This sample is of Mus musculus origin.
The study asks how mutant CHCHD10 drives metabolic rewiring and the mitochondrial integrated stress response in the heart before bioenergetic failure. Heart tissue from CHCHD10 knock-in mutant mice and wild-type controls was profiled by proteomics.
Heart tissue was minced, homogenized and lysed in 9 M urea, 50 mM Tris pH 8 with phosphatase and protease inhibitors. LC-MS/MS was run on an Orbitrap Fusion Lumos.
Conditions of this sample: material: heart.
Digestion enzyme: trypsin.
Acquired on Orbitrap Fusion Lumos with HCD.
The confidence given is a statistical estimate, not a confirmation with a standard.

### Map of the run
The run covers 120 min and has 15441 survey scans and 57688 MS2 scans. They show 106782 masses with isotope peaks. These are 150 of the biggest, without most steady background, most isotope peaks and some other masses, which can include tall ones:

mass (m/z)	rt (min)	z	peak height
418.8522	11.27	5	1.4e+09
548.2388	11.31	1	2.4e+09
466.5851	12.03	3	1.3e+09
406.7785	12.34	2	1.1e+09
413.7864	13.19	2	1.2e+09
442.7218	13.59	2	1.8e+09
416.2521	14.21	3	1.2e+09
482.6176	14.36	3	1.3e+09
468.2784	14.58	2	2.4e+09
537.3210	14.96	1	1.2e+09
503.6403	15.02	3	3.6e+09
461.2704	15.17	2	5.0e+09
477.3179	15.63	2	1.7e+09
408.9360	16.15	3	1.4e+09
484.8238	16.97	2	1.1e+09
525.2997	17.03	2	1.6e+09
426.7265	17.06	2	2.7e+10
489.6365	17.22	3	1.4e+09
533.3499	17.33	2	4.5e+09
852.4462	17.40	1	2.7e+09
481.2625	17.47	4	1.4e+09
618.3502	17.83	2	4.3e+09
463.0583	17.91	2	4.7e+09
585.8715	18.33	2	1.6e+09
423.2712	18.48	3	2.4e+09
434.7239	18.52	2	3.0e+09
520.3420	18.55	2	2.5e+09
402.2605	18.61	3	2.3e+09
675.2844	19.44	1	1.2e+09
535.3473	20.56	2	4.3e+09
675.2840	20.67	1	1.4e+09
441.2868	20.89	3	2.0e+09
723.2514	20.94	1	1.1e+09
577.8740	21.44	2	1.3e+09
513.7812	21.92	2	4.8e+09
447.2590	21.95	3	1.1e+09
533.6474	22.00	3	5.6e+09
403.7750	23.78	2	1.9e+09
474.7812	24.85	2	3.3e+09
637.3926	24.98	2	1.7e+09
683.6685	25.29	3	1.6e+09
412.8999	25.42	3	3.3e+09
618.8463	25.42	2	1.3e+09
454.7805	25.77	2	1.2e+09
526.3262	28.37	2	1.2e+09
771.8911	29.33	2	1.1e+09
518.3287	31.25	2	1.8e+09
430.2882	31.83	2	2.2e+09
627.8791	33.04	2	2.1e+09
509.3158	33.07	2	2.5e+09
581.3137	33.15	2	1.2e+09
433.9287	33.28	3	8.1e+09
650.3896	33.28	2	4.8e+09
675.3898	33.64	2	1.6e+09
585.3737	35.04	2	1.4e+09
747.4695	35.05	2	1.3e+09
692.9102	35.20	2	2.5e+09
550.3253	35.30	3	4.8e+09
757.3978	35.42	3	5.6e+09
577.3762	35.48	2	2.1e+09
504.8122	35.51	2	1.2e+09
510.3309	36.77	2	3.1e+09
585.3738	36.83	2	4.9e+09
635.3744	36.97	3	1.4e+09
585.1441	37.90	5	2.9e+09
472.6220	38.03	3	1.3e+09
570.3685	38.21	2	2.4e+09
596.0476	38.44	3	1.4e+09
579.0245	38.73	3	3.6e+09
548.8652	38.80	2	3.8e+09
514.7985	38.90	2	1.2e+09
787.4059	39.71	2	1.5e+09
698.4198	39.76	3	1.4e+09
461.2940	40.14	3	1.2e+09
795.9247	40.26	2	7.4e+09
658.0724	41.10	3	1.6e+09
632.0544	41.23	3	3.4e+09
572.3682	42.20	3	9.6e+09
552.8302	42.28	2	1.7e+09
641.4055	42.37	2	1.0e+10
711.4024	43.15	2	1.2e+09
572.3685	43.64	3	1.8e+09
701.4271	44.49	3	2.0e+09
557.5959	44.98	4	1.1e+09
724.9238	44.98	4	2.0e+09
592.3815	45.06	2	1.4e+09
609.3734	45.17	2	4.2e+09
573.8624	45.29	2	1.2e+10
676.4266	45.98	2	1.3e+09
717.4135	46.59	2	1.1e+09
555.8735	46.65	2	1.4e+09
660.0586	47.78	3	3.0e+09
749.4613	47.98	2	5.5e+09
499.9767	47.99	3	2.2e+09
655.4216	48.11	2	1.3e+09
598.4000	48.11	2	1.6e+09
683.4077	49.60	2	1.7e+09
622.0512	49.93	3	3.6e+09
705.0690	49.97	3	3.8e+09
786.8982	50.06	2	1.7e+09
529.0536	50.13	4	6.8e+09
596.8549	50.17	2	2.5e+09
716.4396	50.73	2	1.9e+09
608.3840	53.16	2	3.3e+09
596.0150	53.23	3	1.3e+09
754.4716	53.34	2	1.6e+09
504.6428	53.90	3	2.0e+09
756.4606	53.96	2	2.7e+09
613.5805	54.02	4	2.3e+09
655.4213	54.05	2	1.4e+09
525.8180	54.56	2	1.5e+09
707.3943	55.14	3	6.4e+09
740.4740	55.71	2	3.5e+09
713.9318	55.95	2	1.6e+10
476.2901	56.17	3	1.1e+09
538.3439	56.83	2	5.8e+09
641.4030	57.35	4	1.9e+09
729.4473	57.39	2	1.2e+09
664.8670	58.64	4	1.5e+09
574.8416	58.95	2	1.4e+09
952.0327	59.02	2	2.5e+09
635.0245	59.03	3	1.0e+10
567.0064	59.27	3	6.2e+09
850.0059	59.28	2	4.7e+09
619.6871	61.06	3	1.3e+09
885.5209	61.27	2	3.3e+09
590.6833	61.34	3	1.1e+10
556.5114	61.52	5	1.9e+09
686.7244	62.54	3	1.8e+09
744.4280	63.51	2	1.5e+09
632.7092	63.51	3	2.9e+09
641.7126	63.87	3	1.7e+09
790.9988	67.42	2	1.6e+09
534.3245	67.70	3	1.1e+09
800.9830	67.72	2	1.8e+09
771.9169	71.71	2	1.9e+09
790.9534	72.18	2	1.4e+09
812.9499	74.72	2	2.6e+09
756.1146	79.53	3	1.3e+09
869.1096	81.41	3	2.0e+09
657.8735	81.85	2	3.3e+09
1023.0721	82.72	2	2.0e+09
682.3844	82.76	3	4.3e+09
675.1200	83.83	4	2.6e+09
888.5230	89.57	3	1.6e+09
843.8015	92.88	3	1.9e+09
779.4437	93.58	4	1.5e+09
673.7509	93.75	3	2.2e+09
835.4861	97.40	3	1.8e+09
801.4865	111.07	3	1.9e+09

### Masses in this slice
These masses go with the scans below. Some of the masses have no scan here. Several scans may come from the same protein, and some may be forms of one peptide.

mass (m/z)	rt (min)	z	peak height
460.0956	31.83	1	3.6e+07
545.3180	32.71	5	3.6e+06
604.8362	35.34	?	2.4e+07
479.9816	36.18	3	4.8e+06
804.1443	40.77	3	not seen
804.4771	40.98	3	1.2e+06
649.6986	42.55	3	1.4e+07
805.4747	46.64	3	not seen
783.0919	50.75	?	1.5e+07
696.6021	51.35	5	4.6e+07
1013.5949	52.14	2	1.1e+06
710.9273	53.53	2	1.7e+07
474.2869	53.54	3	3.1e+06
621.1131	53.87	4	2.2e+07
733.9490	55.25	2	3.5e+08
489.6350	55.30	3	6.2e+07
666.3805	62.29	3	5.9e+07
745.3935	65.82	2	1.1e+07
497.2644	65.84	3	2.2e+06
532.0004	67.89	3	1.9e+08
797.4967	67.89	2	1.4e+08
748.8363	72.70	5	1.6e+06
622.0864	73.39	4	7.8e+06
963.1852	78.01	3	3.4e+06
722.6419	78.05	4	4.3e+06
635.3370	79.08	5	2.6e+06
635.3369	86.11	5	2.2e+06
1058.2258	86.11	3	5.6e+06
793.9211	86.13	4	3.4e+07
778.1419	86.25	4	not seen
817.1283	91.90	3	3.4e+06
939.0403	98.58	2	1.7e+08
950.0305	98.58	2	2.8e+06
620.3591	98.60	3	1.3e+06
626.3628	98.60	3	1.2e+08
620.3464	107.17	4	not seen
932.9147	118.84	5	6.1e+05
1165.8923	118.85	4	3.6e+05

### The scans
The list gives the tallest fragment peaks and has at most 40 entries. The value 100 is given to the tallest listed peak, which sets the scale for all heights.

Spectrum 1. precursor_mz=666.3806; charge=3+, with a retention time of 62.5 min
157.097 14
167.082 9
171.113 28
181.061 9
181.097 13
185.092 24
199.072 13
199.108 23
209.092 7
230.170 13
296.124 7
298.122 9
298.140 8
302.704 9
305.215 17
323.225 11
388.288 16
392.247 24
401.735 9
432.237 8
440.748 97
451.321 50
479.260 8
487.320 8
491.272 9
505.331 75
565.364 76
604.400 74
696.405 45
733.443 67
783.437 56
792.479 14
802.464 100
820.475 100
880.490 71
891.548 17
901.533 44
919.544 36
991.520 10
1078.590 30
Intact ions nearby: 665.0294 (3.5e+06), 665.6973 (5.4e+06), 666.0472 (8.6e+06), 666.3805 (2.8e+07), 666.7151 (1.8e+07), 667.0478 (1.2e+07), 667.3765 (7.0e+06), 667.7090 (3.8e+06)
Interpreted peaks:
157.10 → int(PS-CO)
167.08 → int(PS-H2O)
171.11 → int(PT-CO)
181.10 → int(PT-H2O)
185.09 → int(PS)
199.11 → int(PT)
305.22 → intact tag
392.25 → b1
432.24 → y5-NH3++
440.75 → y5++
451.32 → y1
487.32 → b2-H2O
491.27 → y6++
505.33 → b2
565.36 → y2
604.40 → b3
696.41 → y3
733.44 → b4
783.44 → y4
792.48 → a5
802.46 → b5-H2O
820.48 → b5
880.49 → y5
891.55 → a6
901.53 → b6-H2O
919.54 → b6
1078.59 → y7
First choice: (tmtpro)-SLVESVPTPSMNK(tmtpro)
Chance of being right: 99%

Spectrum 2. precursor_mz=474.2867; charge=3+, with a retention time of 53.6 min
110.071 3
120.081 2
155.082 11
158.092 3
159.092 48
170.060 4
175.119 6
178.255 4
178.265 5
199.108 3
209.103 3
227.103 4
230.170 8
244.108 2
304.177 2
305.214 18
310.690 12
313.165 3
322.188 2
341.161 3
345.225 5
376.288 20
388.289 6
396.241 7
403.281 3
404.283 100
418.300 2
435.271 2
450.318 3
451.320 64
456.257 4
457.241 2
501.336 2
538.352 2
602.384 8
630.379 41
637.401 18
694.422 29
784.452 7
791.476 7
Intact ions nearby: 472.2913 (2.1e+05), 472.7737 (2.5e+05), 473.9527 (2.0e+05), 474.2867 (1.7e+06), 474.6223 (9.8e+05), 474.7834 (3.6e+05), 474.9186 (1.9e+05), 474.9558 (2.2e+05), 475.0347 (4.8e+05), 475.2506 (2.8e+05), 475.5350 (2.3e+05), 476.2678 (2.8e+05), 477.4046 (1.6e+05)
Interpreted peaks:
155.08 → int(PG)
159.09 → imm(W)
199.11 → int(PE-CO)
227.10 → int(PE)
244.11 → int(GW)
305.21 → intact tag
310.69 → y2-NH3++
341.16 → int(PGW)
376.29 → a1
396.24 → y4++
404.28 → b1
451.32 → y1
501.34 → b2
602.38 → a3
630.38 → b3
637.40 → y2
694.42 → y3
784.45 → b5
791.48 → y4
First choice: (tmtpro)-VPEPGWK(tmtpro)
Chance of being right: 99%

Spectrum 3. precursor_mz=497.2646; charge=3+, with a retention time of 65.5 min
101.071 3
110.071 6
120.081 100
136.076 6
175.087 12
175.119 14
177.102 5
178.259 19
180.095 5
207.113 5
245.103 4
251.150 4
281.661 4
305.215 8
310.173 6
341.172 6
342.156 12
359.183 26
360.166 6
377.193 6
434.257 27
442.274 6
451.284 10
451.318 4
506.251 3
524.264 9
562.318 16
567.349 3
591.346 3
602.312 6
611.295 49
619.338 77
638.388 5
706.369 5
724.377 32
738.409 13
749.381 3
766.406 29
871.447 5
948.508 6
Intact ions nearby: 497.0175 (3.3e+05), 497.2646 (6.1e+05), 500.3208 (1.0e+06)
Interpreted peaks:
101.07 → imm(Q)
120.08 → imm(F)
136.08 → imm(Y)
175.12 → y1
305.22 → intact tag
434.26 → b1
506.25 → y3-H2O
524.26 → y3
562.32 → b2
591.35 → a3
602.31 → b3-NH3
611.30 → y4
619.34 → b3
706.37 → y5-H2O
724.38 → y5
738.41 → a4
749.38 → b4-NH3
766.41 → b4
871.45 → y6
948.51 → b6-H2O
First choice: (tmtpro)-EQGFLSYWR
Chance of being right: 99%

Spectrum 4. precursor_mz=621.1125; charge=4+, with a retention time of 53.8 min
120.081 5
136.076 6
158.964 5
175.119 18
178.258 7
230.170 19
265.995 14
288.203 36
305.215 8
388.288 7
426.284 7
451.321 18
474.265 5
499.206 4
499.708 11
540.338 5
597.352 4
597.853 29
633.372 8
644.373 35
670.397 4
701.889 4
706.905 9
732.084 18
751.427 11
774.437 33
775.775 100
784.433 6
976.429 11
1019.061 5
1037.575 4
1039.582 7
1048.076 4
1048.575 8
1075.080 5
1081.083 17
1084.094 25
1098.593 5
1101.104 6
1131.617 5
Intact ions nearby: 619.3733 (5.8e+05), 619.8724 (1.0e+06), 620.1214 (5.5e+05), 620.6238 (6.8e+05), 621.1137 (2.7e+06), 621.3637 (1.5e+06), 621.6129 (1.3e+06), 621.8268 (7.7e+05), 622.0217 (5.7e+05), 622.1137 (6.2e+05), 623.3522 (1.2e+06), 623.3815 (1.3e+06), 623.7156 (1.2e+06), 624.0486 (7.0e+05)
Interpreted peaks:
120.08 → imm(F)
136.08 → imm(Y)
175.12 → y1
288.20 → y2
305.22 → intact tag
426.28 → b2++
474.27 → y4
540.34 → b4++
597.85 → b5++
633.37 → b6++
644.37 → y8++
701.89 → y9++
706.91 → b7++
732.08 → b11+++
First choice: (tmtpro)-NK(tmtpro)VEDAFYK(tmtpro)GELR
Chance of being right: 99%

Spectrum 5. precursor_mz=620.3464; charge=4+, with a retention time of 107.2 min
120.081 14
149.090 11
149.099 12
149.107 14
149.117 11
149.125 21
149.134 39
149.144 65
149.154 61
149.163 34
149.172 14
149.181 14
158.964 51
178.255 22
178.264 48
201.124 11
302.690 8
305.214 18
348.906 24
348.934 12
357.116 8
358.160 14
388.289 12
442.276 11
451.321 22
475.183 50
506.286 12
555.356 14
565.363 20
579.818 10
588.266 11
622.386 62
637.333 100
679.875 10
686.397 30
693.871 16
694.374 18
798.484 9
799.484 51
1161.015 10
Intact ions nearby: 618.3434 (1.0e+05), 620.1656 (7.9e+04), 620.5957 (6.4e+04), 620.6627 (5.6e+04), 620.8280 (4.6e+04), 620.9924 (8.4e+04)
Interpreted peaks:
120.08 → imm(F)
305.21 → intact tag
358.16 → int(LED)
442.28 → b1
451.32 → y1
475.18 → int(PDFD)
506.29 → b6++
555.36 → b2
565.36 → y2
579.82 → b7++
588.27 → int(PDFDL)
622.39 → y3
637.33 → b8++
686.40 → b3
693.87 → b9++
694.37 → b9++ isotope
799.48 → b4
First choice: (tmtpro)-HLMLPDFDLLEDIGNK(tmtpro)
Chance of being right: 99%

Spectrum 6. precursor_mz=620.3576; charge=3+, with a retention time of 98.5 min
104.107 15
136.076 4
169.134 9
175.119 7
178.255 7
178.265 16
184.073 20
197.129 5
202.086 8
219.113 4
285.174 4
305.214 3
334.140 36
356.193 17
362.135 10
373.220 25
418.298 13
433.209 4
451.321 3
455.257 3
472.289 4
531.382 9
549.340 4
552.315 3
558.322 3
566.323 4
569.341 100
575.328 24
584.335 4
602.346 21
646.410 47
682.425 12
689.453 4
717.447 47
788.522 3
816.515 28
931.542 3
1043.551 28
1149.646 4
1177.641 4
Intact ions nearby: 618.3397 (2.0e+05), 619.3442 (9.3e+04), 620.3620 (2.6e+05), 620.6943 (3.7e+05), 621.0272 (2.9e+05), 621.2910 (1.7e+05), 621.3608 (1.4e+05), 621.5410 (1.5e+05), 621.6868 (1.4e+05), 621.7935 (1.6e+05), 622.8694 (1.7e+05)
Interpreted peaks:
136.08 → imm(Y)
169.13 → int(PV-CO)
175.12 → y1
197.13 → int(PV)
285.17 → y5++
305.21 → intact tag
356.19 → y3-NH3
362.14 → int(DT(-h2o)Y)
373.22 → y3
418.30 → b1
455.26 → y4-NH3
472.29 → y4
531.38 → b2
552.32 → y5-NH3
569.34 → y5
646.41 → b3
682.43 → y6
689.45 → a4
717.45 → b4
788.52 → a5
816.52 → b5
931.54 → b6
1043.55 → y9
1149.65 → a8
1177.64 → b8
First choice: (tmtpro)-LLDAVDT(-h2o)YIPVPTR
Chance of being right: 80%
Also possible: (tmtpro)-LLDAVD(-h2o)TYIPVPTR 5%

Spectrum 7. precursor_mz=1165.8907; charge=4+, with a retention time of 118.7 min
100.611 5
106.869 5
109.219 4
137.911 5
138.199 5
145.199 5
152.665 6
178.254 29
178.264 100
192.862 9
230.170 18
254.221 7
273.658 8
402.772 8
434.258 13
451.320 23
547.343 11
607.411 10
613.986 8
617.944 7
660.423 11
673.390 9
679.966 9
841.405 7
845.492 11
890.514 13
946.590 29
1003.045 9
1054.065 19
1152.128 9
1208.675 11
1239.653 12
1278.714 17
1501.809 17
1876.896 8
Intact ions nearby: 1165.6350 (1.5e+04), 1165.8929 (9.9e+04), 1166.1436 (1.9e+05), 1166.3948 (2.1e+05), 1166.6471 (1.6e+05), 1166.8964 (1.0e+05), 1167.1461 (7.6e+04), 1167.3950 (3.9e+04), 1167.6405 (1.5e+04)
Interpreted peaks:
434.26 → b1
451.32 → y1
547.34 → b2
607.41 → y3
660.42 → b3
673.39 → y9++
845.49 → b9++
890.51 → b5
946.59 → y6
1003.05 → b12++
1239.65 → b8-H2O
1501.81 → b22++
First choice: (tmtpro)-ELLTEFGYK(tmtpro)GEETPVIVGSALC(cam)ALEQRDPELGVK(tmtpro)
Chance of being right: 90%

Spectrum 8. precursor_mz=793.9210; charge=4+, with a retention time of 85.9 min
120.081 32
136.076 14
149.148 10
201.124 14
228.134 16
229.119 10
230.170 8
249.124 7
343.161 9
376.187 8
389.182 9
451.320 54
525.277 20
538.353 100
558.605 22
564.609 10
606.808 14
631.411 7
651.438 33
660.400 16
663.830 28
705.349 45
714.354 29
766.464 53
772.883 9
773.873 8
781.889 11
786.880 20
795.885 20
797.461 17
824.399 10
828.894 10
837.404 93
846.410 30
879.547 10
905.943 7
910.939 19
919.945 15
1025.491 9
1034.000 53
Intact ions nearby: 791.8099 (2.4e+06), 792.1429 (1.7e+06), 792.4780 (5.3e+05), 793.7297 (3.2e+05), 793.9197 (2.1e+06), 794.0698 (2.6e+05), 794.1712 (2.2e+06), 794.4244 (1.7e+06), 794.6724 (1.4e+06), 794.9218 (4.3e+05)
Interpreted peaks:
120.08 → imm(F)
136.08 → imm(Y)
201.12 → int(LS)
228.13 → int(LN)
229.12 → int(LD)
249.12 → int(TF)
343.16 → int(DLN)
376.19 → int(FLD)
451.32 → y1
525.28 → b6++
538.35 → y2
564.61 → b11+++
606.81 → b7++
651.44 → y3
660.40 → b3
663.83 → b8++
705.35 → b9-H2O++
714.35 → b9++
766.46 → y4
786.88 → b10-H2O++
795.89 → b10++
797.46 → b4
837.40 → b11-H2O++
846.41 → b11++
879.55 → y5
910.94 → b12-H2O++
919.95 → b12++
1025.49 → b14-NH3++
1034.00 → b14++
First choice: (tmtpro)-NLQHHDYNTYTFLDLNLDLSK(tmtpro)
Chance of being right: 99%

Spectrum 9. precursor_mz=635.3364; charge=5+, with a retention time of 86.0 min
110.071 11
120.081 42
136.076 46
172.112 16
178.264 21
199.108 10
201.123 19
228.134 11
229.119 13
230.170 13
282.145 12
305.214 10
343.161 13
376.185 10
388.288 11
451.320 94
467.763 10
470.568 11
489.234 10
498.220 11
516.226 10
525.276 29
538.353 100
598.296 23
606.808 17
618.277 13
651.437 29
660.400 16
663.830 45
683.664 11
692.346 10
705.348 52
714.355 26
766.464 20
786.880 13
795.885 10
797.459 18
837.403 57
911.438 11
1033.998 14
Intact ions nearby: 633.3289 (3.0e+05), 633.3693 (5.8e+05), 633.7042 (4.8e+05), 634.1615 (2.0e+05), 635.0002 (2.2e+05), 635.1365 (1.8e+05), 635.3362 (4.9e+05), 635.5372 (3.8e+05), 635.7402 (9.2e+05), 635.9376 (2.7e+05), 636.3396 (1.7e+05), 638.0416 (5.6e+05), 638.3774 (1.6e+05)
The same neutral mass as scan 8, at another charge and at about the same time. The peaks in common include that scan's b8++, b9++, b10++, b14++, y1, y2, y3 and y4.
Interpreted peaks:
110.07 → imm(H)
120.08 → imm(F)
136.08 → imm(Y)
201.12 → int(LS)
228.13 → int(LN)
229.12 → int(LD)
305.21 → intact tag
343.16 → int(DLN)
376.19 → int(FLD)
451.32 → y1
467.76 → b5++
525.28 → b6++
538.35 → y2
598.30 → b7-NH3++
606.81 → b7++
651.44 → y3
660.40 → b3
663.83 → b8++
705.35 → b9-H2O++
714.36 → b9++
766.46 → y4
786.88 → b10-H2O++
795.89 → b10++
797.46 → b4
837.40 → b11-H2O++
911.44 → b12-NH3++
1034.00 → b14++
First choice: (tmtpro)-NLQHHDYNTYTFLDLNLDLSK(tmtpro)
Chance of being right: 99%

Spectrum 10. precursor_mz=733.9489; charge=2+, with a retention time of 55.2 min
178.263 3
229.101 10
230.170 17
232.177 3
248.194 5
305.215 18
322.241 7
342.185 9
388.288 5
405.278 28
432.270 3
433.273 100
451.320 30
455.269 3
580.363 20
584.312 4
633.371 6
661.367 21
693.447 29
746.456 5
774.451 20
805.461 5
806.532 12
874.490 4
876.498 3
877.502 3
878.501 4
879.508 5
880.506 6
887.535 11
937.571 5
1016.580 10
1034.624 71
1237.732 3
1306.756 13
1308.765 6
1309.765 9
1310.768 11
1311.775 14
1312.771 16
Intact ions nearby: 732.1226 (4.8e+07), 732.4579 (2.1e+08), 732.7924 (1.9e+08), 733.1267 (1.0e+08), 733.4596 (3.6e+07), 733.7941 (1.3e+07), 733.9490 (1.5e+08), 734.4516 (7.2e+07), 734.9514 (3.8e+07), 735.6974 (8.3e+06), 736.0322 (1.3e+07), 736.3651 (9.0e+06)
Interpreted peaks:
229.10 → int(PM)
305.22 → intact tag
342.19 → int(PMI)
405.28 → a1
433.27 → b1
451.32 → y1
455.27 → int(PMIL)
580.36 → y2
584.31 → int(PMILE)
633.37 → a3
661.37 → b3
693.45 → y3
746.46 → a4
774.45 → b4
806.53 → y4
887.54 → b5
937.57 → y5
1016.58 → b6
1034.62 → y6
First choice: (tmtpro)-QPMILEK(tmtpro)
Chance of being right: 99%

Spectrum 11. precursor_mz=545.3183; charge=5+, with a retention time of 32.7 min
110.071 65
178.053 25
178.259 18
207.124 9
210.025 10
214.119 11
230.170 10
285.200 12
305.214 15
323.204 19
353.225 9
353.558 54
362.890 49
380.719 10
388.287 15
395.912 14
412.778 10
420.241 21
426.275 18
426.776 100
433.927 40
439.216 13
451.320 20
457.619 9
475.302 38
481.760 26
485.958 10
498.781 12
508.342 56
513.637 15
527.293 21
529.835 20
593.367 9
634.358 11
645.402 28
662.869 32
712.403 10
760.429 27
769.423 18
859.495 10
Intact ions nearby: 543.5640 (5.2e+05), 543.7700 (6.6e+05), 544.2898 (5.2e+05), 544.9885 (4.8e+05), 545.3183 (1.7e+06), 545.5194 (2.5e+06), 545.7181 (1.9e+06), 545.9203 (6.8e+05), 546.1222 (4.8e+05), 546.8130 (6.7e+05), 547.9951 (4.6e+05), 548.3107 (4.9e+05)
Interpreted peaks:
110.07 → imm(H)
214.12 → int(VN)
305.21 → intact tag
323.20 → y3++
362.89 → b4+++
380.72 → y4++
395.91 → b5+++
420.24 → b1
426.78 → b2++
433.93 → b6+++
451.32 → y1
475.30 → b3++
485.96 → b8+++
498.78 → y6++
508.34 → y2
527.29 → y7++
593.37 → b5++
634.36 → y9++
645.40 → y3
662.87 → y10++
712.40 → y11++
760.43 → y4
769.42 → y12++
859.50 → y5
First choice: (tmtpro)-DK(tmtpro)PHVNVGTIGHVDHGK(tmtpro)
Chance of being right: 99%

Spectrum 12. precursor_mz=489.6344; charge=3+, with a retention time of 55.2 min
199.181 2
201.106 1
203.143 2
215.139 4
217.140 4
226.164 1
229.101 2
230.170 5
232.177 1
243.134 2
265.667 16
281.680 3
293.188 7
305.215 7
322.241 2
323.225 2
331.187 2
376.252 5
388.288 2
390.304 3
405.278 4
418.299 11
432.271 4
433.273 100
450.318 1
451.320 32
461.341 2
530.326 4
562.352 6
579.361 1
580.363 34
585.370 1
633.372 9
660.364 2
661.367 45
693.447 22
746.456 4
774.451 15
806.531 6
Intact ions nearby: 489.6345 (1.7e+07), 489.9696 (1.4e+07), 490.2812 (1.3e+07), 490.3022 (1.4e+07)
The same neutral mass as scan 10, at another charge and at about the same time. The peaks in common include scan 10's b1, b3, b4, y1, y2, y3 and y4.
Interpreted peaks:
201.11 → int(PM-CO)
215.14 → int(LE-CO)
226.16 → y1++
229.10 → int(PM)
243.13 → int(LE)
281.68 → y2-H2O++
305.22 → intact tag
405.28 → a1
433.27 → b1
451.32 → y1
530.33 → b2
562.35 → y2-H2O
580.36 → y2
633.37 → a3
661.37 → b3
693.45 → y3
746.46 → a4
774.45 → b4
806.53 → y4
First choice: (tmtpro)-QPMILEK(tmtpro)
Chance of being right: 99%

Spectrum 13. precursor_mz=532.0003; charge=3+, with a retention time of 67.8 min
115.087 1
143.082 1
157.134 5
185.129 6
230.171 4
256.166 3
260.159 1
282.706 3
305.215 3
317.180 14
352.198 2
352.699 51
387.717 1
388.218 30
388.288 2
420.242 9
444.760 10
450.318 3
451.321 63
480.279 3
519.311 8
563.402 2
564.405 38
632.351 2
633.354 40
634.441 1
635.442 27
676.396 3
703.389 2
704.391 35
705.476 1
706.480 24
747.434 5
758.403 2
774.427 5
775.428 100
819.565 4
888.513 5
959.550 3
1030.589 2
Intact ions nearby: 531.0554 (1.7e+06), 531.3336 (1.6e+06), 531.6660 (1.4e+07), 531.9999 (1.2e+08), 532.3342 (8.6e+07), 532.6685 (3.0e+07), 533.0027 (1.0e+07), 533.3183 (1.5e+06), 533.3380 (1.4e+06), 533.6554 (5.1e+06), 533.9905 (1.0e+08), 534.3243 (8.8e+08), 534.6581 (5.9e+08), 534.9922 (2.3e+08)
Interpreted peaks:
115.09 → int(AA-CO)
143.08 → int(AA)
157.13 → int(AI-CO)
185.13 → int(AI)
256.17 → int(AAI)
282.71 → y2++
305.22 → intact tag
420.24 → b1
451.32 → y1
519.31 → b2
564.41 → y2
633.35 → b3
635.44 → y3
676.40 → a4
704.39 → b4
706.48 → y4
747.43 → a5
758.40 → b5-NH3
775.43 → b5
819.57 → y5
888.51 → b6
959.55 → b7
1030.59 → b8
First choice: (tmtpro)-DVNAAIAAIK(tmtpro)
Chance of being right: 99%

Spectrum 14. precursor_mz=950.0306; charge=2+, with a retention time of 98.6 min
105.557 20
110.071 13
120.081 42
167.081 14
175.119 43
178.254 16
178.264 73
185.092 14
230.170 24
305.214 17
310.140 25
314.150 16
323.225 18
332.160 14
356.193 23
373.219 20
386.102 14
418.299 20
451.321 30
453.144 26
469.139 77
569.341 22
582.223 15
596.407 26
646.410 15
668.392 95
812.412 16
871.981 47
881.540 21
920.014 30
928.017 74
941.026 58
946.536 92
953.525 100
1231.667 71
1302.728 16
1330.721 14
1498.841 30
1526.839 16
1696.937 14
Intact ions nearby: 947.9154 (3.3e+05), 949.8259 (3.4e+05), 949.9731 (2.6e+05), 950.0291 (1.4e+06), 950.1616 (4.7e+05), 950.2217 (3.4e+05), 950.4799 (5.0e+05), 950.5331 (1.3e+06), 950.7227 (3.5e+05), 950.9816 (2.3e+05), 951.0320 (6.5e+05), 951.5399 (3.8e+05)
Interpreted peaks:
175.12 → y1
305.21 → intact tag
356.19 → y3-NH3
373.22 → y3
418.30 → b1
569.34 → y5
668.39 → b3
941.03 → precursor-H2O++
946.54 → y8
953.53 → b6
1231.67 → y11
1302.73 → a9
1330.72 → b9
1498.84 → a11
1526.84 → b11
First choice: (tmtpro)-LLDAVDTYIPVPTR + a sodium ion in place of a proton (+21.982 Da) (site open)
Chance of being right: 40%
Also possible: other 60%

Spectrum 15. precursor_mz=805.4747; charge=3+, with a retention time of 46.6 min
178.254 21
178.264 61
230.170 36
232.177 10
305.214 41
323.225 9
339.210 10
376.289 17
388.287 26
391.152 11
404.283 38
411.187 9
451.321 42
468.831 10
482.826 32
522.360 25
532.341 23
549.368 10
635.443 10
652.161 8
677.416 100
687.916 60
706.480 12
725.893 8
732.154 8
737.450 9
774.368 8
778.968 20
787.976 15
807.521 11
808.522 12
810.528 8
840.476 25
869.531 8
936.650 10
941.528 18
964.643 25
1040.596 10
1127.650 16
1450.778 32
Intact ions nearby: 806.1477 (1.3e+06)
Interpreted peaks:
305.21 → intact tag
339.21 → y3++
376.29 → a1
404.28 → b1
411.19 → int(PPTD)
451.32 → y1
482.83 → b3++
532.34 → b2
677.42 → y3
687.92 → b7++
725.89 → y10++
737.45 → b8++
778.97 → b9-H2O++
787.98 → b9++
840.48 → y4
936.65 → a3
941.53 → y5
964.64 → b3
1040.60 → y6
1450.78 → y10
First choice: (tmtpro)-VQK(tmtpro)PPTDVTYPEK(tmtpro)
Chance of being right: 99%

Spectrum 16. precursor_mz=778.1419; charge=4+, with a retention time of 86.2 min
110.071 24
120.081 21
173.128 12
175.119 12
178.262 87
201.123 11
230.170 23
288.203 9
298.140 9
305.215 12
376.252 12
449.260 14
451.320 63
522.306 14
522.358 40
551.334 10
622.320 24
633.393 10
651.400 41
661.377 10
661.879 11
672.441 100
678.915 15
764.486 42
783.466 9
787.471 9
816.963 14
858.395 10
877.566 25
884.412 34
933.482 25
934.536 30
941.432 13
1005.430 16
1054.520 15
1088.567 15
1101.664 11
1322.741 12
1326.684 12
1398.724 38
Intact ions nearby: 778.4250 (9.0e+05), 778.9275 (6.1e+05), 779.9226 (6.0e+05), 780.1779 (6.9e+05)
Interpreted peaks:
110.07 → imm(H)
120.08 → imm(F)
173.13 → a2
201.12 → b2
298.14 → b3-H2O
305.22 → intact tag
451.32 → y1
522.36 → y2
551.33 → y7++
633.39 → y3-H2O
651.40 → y3
678.92 → y10++
764.49 → y4
816.96 → y12++
858.40 → b8
877.57 → y5
941.43 → b9-CH4SO
1005.43 → b9
1054.52 → b10-CH4SO
1101.66 → y7
First choice: LSDVDRDGM(ox)LDDEEFALASHLIEAK(tmtpro)
Chance of being right: 90%

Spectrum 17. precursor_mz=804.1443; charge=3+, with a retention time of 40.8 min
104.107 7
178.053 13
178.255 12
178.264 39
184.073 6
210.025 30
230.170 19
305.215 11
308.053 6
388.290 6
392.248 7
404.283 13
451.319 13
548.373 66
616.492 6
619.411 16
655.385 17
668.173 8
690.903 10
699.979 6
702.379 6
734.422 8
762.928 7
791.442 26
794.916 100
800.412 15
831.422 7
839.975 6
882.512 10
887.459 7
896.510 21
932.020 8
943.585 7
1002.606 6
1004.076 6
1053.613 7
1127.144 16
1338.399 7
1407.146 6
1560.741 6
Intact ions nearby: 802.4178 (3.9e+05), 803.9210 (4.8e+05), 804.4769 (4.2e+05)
Interpreted peaks:
305.22 → intact tag
404.28 → b1
451.32 → y1
548.37 → y2
619.41 → y3
655.39 → b6++
690.90 → b7++
734.42 → b8++
762.93 → b9++
791.44 → b10++
839.98 → b11++
896.51 → b12++
932.02 → b13++
943.59 → y7
1004.08 → y14++
First choice: (tmtpro)-VSK(tmtpro)QEEASGGPLAPK(tmtpro)
Chance of being right: 99%

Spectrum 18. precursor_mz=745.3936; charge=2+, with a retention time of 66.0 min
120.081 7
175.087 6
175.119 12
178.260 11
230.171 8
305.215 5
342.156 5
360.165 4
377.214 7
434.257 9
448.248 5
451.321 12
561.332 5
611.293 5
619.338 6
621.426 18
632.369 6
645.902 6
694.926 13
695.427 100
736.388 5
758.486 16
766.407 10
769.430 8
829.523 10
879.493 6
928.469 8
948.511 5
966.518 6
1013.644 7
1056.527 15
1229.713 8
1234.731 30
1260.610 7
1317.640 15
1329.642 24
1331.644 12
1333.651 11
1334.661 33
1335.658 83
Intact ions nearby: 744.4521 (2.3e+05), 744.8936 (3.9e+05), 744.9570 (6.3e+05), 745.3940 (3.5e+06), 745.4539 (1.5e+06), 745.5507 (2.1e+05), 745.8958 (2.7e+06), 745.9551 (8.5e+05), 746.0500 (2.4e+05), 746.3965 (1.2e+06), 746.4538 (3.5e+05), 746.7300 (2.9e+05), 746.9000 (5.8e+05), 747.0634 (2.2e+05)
Same neutral mass as scan 3, at another charge and at about the same time. The peaks in common include scan 3's b1, b3, b4, y1 and y4.
Interpreted peaks:
120.08 → imm(F)
175.12 → y1
305.22 → intact tag
434.26 → b1
611.29 → y4
619.34 → b3
736.39 → precursor-H2O++
766.41 → b4
879.49 → b5
928.47 → y7
948.51 → b6-H2O
966.52 → b6
1056.53 → y8
First choice: (tmtpro)-EQGFLSYWR
Chance of being right: 99%

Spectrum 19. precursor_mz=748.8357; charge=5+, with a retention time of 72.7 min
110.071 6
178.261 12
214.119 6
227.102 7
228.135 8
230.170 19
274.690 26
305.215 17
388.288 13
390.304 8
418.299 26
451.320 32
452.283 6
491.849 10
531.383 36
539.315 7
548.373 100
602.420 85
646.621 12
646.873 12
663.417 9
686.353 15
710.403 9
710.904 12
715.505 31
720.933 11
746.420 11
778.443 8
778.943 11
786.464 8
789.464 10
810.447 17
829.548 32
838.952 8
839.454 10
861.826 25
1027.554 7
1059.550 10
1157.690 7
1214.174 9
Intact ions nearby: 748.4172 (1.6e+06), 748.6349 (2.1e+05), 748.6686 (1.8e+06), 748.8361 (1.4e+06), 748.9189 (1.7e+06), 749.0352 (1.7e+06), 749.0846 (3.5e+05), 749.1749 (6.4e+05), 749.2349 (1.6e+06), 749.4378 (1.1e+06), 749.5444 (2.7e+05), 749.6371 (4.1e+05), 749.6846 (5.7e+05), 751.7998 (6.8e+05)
Interpreted peaks:
110.07 → imm(H)
214.12 → int(NV)
227.10 → int(PE)
228.14 → int(IN)
305.22 → intact tag
390.30 → a1
418.30 → b1
451.32 → y1
491.85 → y3++
531.38 → b2
602.42 → b3
663.42 → y6++
715.51 → b4
720.93 → y7++
786.46 → y12+++
789.46 → y8++
829.55 → b5
861.83 → y14+++
1157.69 → b8
First choice: (tmtpro)-IIAINVNDPEAEK(tmtpro)FHDIDDVK(tmtpro)K(tmtpro)
Chance of being right: 99%

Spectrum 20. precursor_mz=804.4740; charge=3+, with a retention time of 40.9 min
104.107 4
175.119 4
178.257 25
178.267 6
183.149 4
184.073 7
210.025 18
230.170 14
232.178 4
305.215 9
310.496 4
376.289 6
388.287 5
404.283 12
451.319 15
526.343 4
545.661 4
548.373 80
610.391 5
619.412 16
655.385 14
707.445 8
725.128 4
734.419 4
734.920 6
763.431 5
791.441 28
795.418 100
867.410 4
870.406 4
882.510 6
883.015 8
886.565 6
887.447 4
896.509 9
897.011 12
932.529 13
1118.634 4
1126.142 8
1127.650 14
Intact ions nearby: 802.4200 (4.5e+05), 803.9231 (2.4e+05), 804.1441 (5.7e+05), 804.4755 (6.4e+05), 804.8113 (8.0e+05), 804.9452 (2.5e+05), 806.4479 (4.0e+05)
Interpreted peaks:
305.22 → intact tag
376.29 → a1
404.28 → b1
451.32 → y1
526.34 → b4++
548.37 → y2
619.41 → y3
655.39 → b6++
734.42 → b8++
734.92 → b8++ isotope
791.44 → b10++
886.57 → y6
896.51 → b12++
897.01 → b12++ isotope
First choice: (tmtpro)-VSK(tmtpro)QEEASGGPLAPK(tmtpro) selected as M+1
Chance of being right: 99%

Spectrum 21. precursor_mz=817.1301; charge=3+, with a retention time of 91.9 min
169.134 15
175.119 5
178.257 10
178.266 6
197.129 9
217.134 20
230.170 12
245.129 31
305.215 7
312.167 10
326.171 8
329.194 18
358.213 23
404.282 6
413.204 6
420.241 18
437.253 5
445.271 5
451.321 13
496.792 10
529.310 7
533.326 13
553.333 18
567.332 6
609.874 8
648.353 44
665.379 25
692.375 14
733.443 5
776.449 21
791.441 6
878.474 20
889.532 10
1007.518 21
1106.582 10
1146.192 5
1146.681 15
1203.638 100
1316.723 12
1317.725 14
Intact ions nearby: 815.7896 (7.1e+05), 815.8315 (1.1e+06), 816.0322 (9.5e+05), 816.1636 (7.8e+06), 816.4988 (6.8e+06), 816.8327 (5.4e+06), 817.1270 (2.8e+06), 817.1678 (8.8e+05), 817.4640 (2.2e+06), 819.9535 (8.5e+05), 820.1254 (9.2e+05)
Interpreted peaks:
169.13 → int(PV-CO)
175.12 → y1
197.13 → int(PV)
217.13 → int(PF-CO)
245.13 → int(PF)
305.22 → intact tag
312.17 → y3-NH3
326.17 → int(PVE)
329.19 → y3
358.21 → int(PFL)
413.20 → int(PVES)
437.25 → b5++
529.31 → y5
567.33 → b7++
692.38 → y6
776.45 → b4
791.44 → y7
878.47 → y8
1007.52 → y9
1106.58 → y10
1203.64 → y11
1316.72 → y12
1317.73 → y12 isotope
First choice: DLDK(tmtpro)PFLLPVESVYSIPGR
Chance of being right: 99%

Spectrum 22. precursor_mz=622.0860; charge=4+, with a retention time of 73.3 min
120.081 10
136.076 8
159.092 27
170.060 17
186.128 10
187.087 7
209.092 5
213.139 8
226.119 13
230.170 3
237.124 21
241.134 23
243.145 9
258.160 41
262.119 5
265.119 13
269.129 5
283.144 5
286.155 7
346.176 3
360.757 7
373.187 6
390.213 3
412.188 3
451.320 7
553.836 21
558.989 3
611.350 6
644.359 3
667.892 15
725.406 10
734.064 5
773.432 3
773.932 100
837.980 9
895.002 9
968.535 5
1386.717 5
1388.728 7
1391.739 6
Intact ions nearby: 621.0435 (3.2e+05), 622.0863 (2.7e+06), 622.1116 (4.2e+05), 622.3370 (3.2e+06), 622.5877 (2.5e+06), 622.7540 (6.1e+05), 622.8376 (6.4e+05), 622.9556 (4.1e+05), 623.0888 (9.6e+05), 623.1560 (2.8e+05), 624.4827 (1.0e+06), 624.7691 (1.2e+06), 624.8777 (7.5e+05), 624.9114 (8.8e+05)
Interpreted peaks: none made
First choice: none found

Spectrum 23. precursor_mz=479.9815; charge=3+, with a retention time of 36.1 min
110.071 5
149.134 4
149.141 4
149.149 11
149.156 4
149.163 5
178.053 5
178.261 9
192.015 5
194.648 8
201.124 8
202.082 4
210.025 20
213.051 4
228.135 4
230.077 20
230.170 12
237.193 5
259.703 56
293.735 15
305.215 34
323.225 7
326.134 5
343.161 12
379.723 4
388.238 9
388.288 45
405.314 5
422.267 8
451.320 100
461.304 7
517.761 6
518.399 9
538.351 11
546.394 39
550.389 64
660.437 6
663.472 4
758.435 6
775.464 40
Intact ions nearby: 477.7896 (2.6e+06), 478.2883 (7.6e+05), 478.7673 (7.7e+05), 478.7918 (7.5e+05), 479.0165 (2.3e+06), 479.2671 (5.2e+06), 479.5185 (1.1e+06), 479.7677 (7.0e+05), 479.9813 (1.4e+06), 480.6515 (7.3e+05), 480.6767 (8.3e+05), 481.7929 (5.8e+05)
Interpreted peaks:
202.08 → int(ND-CO)
228.14 → int(LN)
230.08 → int(ND)
305.22 → intact tag
343.16 → int(LND)
379.72 → b4-NH3++
388.24 → b4++
405.31 → a1
451.32 → y1
518.40 → a2
546.39 → b2
550.39 → y2
660.44 → b3
663.47 → y3
758.44 → b4-NH3
775.46 → b4
First choice: K(tmtpro)LNDLVK(tmtpro)
Chance of being right: 75%
Also possible: other 25%

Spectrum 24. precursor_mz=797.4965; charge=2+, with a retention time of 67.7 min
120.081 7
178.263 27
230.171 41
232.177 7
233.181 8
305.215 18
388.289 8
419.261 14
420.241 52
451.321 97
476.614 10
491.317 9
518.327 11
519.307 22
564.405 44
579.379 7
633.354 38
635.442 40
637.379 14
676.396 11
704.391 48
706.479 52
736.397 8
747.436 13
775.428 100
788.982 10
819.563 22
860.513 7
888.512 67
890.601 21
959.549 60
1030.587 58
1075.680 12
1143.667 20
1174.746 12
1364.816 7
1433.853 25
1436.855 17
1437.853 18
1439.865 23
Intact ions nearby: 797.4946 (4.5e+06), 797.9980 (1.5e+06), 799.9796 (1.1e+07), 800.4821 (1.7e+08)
The same neutral mass as scan 13, in a different charge state and at about the same time. Shared peaks include that scan's b6, b7, b8, y1, y2, y3, y4 and y5.
Interpreted peaks:
305.22 → intact tag
420.24 → b1
451.32 → y1
491.32 → a2
519.31 → b2
564.41 → y2
633.35 → b3
635.44 → y3
676.40 → a4
704.39 → b4
706.48 → y4
747.44 → a5
775.43 → b5
788.98 → precursor-NH3++
819.56 → y5
860.51 → a6
888.51 → b6
890.60 → y6
959.55 → b7
1030.59 → b8
1075.68 → y8
1143.67 → b9
1174.75 → y9
First choice: (tmtpro)-DVNAAIAAIK(tmtpro)
Chance of being right: 99%

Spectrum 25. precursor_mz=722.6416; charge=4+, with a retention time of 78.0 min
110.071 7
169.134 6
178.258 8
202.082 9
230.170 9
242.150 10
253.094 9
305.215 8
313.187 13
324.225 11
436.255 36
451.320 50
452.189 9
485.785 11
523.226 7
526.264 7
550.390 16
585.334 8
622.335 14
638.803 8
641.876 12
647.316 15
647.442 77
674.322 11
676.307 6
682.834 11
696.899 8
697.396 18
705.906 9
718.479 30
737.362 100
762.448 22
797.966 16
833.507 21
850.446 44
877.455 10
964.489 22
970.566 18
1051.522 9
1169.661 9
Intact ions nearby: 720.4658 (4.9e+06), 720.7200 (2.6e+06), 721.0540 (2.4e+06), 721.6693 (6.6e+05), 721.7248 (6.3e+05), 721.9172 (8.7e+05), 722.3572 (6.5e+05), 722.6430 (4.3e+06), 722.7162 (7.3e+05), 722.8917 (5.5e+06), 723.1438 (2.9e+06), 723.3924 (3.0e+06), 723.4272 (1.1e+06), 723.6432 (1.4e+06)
Interpreted peaks:
110.07 → imm(H)
202.08 → int(NS)
242.15 → int(IQ)
253.09 → int(HD)
305.22 → intact tag
313.19 → int(QAI)
324.23 → y3++
436.26 → b1
451.32 → y1
452.19 → int(AQHD)
485.79 → y6++
550.39 → y2
585.33 → y8++
622.34 → b2
641.88 → y9++
647.44 → y3
696.90 → y10-H2O++
697.40 → y10-NH3++
705.91 → y10++
718.48 → y4
737.36 → b3
762.45 → y11++
797.97 → y12++
833.51 → y5
850.45 → b4
964.49 → b5
970.57 → y6
1051.52 → b6
1169.66 → y8
First choice: (tmtpro)-MWDLNSNQAIQIAQHDAPVK(tmtpro)
Chance of being right: 99%

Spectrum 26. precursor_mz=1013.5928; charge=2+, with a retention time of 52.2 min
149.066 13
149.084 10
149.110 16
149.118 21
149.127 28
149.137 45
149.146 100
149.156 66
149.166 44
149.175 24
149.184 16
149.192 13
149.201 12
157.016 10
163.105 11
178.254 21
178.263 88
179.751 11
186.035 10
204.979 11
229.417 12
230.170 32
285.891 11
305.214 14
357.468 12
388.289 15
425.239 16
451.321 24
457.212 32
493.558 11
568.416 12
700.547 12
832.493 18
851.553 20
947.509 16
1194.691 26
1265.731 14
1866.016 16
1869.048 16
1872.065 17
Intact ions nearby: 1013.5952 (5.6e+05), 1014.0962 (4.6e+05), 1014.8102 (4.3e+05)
Interpreted peaks:
305.21 → intact tag
451.32 → y1
832.49 → y4
851.55 → b2
947.51 → y5
1194.69 → b5
1265.73 → b6
First choice: (tmtpro)-NK(tmtpro)VEDAFYK(tmtpro)
Chance of being right: 80%
Also possible: other 20%

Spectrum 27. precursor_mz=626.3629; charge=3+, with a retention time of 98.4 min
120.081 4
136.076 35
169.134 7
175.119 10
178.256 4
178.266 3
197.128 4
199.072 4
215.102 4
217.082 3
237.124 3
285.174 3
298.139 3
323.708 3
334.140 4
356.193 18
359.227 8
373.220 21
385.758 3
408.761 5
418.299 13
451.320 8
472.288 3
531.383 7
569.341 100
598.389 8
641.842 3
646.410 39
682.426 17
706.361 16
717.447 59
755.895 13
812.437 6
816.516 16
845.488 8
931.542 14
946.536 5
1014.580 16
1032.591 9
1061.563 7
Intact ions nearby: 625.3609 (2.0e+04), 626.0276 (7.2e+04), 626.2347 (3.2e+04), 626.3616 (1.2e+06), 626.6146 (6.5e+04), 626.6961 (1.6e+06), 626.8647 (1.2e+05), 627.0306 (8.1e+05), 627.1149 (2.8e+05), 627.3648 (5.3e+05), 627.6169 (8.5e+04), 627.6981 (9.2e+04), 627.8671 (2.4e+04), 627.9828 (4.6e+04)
Interpreted peaks:
136.08 → imm(Y)
169.13 → int(PV-CO)
175.12 → y1
197.13 → int(PV)
199.07 → int(DT-H2O)
215.10 → int(VD)
217.08 → int(DT)
285.17 → y5++
356.19 → y3-NH3
373.22 → y3
418.30 → b1
472.29 → y4
531.38 → b2
569.34 → y5
646.41 → b3
682.43 → y6
717.45 → b4
816.52 → b5
845.49 → y7
931.54 → b6
946.54 → y8
1014.58 → b7-H2O
1032.59 → b7
1061.56 → y9
First choice: (tmtpro)-LLDAVDTYIPVPTR
Chance of being right: 99%

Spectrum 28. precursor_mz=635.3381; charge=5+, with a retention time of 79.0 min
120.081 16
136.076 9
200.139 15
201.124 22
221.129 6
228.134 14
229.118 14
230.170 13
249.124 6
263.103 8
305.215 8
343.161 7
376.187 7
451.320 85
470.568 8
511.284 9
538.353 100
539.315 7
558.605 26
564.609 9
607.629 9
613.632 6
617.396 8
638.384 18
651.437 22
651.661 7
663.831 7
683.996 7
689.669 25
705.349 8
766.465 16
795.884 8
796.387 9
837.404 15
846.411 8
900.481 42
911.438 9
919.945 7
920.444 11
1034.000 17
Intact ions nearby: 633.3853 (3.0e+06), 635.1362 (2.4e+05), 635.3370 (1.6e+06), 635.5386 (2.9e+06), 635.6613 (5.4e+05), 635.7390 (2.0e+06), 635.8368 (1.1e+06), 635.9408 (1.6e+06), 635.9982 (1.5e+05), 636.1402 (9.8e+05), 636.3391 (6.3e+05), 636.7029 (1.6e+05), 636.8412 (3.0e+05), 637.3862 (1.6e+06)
The same neutral mass as scan 8, at another charge, but 7 min earlier. The peaks in common include scan 8's b11++, b11+++, b12++, b14++, y1, y2, y3 and y4.
Interpreted peaks:
120.08 → imm(F)
136.08 → imm(Y)
200.14 → int(LN-CO)
201.12 → int(LS)
221.13 → int(TF-CO)
228.13 → int(LN)
229.12 → int(LD)
249.12 → int(TF)
305.22 → intact tag
343.16 → int(DLN)
376.19 → int(FLD)
451.32 → y1
538.35 → y2
564.61 → b11+++
613.63 → b12+++
651.44 → y3
663.83 → b8++
689.67 → b14+++
705.35 → b9-H2O++
766.47 → y4
795.88 → b10++
796.39 → b10++ isotope
837.40 → b11-H2O++
846.41 → b11++
911.44 → b12-NH3++
919.95 → b12++
920.44 → b12++ isotope
1034.00 → b14++
First choice: (tmtpro)-NLQHHDYNTYTFLDLNLDLSK(tmtpro)
Chance of being right: 90%

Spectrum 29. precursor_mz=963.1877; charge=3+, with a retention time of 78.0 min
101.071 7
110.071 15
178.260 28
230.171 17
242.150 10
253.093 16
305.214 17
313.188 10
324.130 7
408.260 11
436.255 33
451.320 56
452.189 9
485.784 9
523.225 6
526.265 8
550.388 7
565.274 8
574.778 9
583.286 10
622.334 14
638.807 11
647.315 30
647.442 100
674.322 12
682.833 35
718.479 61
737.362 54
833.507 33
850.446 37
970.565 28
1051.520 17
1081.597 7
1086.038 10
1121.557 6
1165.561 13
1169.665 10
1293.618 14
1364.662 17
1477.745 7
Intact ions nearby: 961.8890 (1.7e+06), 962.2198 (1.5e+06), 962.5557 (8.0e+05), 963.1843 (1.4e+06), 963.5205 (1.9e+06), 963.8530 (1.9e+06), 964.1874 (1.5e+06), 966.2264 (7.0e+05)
The same neutral mass as scan 25, at another charge and at about the same time. The peaks in common include scan 25's y1, y2, y3, y4, y5, y6, y6++ and y8.
Interpreted peaks:
101.07 → imm(Q)
110.07 → imm(H)
242.15 → int(IQ)
253.09 → int(HD)
305.21 → intact tag
313.19 → int(QAI)
324.13 → int(HDA)
408.26 → a1
436.26 → b1
451.32 → y1
452.19 → int(AQHD)
485.78 → y6++
550.39 → y2
622.33 → b2
647.44 → y3
718.48 → y4
737.36 → b3
833.51 → y5
850.45 → b4
970.57 → y6
1051.52 → b6
1081.60 → y7-NH3
1165.56 → b7
1169.67 → y8
1293.62 → b8
1364.66 → b9
1477.75 → b10
First choice: (tmtpro)-MWDLNSNQAIQIAQHDAPVK(tmtpro)
Chance of being right: 99%

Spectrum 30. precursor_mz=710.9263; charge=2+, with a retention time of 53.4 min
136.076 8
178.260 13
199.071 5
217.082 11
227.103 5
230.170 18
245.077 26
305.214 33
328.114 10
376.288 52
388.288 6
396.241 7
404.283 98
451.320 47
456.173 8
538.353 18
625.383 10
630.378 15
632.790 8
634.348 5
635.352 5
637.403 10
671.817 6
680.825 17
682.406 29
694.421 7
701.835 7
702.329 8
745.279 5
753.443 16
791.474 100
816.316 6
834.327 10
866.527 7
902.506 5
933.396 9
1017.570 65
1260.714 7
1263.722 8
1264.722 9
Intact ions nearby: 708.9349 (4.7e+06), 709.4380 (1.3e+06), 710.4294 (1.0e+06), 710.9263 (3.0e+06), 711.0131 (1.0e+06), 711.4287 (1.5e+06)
Same neutral mass as scan 2, in a different charge state and at about the same time. Shared peaks include that scan's b1, b3, y1, y2, y3, y4 and y4++.
Interpreted peaks:
227.10 → int(PE)
305.21 → intact tag
376.29 → a1
396.24 → y4++
404.28 → b1
451.32 → y1
630.38 → b3
637.40 → y2
694.42 → y3
791.47 → y4
902.51 → y5-H2O
1017.57 → y6
First choice: (tmtpro)-VPEPGWK(tmtpro)
Chance of being right: 99%

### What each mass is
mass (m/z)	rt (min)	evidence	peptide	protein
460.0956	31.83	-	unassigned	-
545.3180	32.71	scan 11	(tmtpro)-DK(tmtpro)PHVNVGTIGHVDHGK(tmtpro)	Tufm
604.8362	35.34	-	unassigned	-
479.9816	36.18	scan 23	K(tmtpro)LNDLVK(tmtpro) (uncertain)	Ehd2, if the peptide is right
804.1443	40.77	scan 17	(tmtpro)-VSK(tmtpro)QEEASGGPLAPK(tmtpro)	Vasp
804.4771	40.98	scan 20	(tmtpro)-VSK(tmtpro)QEEASGGPLAPK(tmtpro) selected as M+1	Vasp
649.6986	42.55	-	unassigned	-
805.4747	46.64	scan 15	(tmtpro)-VQK(tmtpro)PPTDVTYPEK(tmtpro)	Ndufv3
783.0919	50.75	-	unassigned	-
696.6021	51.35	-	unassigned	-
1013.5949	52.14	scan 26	(tmtpro)-NK(tmtpro)VEDAFYK(tmtpro) (uncertain)	Mtres1, if the peptide is right
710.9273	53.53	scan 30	(tmtpro)-VPEPGWK(tmtpro)	Ndufv3
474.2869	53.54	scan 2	(tmtpro)-VPEPGWK(tmtpro)	Ndufv3
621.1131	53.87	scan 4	(tmtpro)-NK(tmtpro)VEDAFYK(tmtpro)GELR	Mtres1
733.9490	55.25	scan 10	(tmtpro)-QPMILEK(tmtpro)	Tufm
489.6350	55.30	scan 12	(tmtpro)-QPMILEK(tmtpro)	Tufm
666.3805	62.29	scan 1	(tmtpro)-SLVESVPTPSMNK(tmtpro)	Ppa2
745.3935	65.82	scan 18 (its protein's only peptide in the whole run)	(tmtpro)-EQGFLSYWR	Slc25a31 (rests on one peptide)
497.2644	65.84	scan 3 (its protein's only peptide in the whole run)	(tmtpro)-EQGFLSYWR	Slc25a31 (rests on one peptide)
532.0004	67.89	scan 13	(tmtpro)-DVNAAIAAIK(tmtpro)	Tuba4a
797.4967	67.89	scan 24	(tmtpro)-DVNAAIAAIK(tmtpro)	Tuba4a
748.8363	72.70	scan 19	(tmtpro)-IIAINVNDPEAEK(tmtpro)FHDIDDVK(tmtpro)K(tmtpro)	Ppa2
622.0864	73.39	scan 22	unassigned	-
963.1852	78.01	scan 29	(tmtpro)-MWDLNSNQAIQIAQHDAPVK(tmtpro)	Rae1
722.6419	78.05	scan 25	(tmtpro)-MWDLNSNQAIQIAQHDAPVK(tmtpro)	Rae1
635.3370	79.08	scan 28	(tmtpro)-NLQHHDYNTYTFLDLNLDLSK(tmtpro)	Ndufv3
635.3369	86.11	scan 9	(tmtpro)-NLQHHDYNTYTFLDLNLDLSK(tmtpro)	Ndufv3
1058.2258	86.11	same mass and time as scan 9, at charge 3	(tmtpro)-NLQHHDYNTYTFLDLNLDLSK(tmtpro)	Ndufv3
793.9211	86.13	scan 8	(tmtpro)-NLQHHDYNTYTFLDLNLDLSK(tmtpro)	Ndufv3
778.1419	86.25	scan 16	LSDVDRDGM(ox)LDDEEFALASHLIEAK(tmtpro)	Ehd2
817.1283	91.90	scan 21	DLDK(tmtpro)PFLLPVESVYSIPGR	Tufm
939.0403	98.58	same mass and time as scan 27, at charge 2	(tmtpro)-LLDAVDTYIPVPTR	Tufm
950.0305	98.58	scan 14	(tmtpro)-LLDAVDTYIPVPTR plus a sodium ion in place of a proton (+21.982 Da), site not determined (only a guess)	Tufm, if the peptide is right
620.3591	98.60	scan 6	(tmtpro)-LLDAVDT(-h2o)YIPVPTR (site uncertain)	Tufm
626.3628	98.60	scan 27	(tmtpro)-LLDAVDTYIPVPTR	Tufm
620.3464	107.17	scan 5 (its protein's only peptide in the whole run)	(tmtpro)-HLMLPDFDLLEDIGNK(tmtpro)	Xrcc5 (rests on one peptide)
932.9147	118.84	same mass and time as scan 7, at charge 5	(tmtpro)-ELLTEFGYK(tmtpro)GEETPVIVGSALC(cam)ALEQRDPELGVK(tmtpro)	Tufm
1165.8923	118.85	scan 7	(tmtpro)-ELLTEFGYK(tmtpro)GEETPVIVGSALC(cam)ALEQRDPELGVK(tmtpro)	Tufm

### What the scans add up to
- Scans 1 and 19: 2 peptides of Inorganic pyrophosphatase 2, mitochondrial (Ppa2, Q91VM9). These scans cover residues 199-220 and 304-316 of its 330 residues.
- Scans 2, 8, 9, 15, 28 and 30: 3 peptides of NADH dehydrogenase (Ubiquinone) flavoprotein 3 (Ndufv3, Q91WP8). These scans cover residues 213-225, 336-342 and 434-454 of its 469 residues.
- Scans 6, 7, 10, 11, 12, 21 and 27: 5 peptides of Elongation factor Tu, mitochondrial (Tufm, Q8BFR5). These scans cover residues 54-70, 201-234, 239-271 and 412-418 of its 452 residues. Scan 14 may belong here too.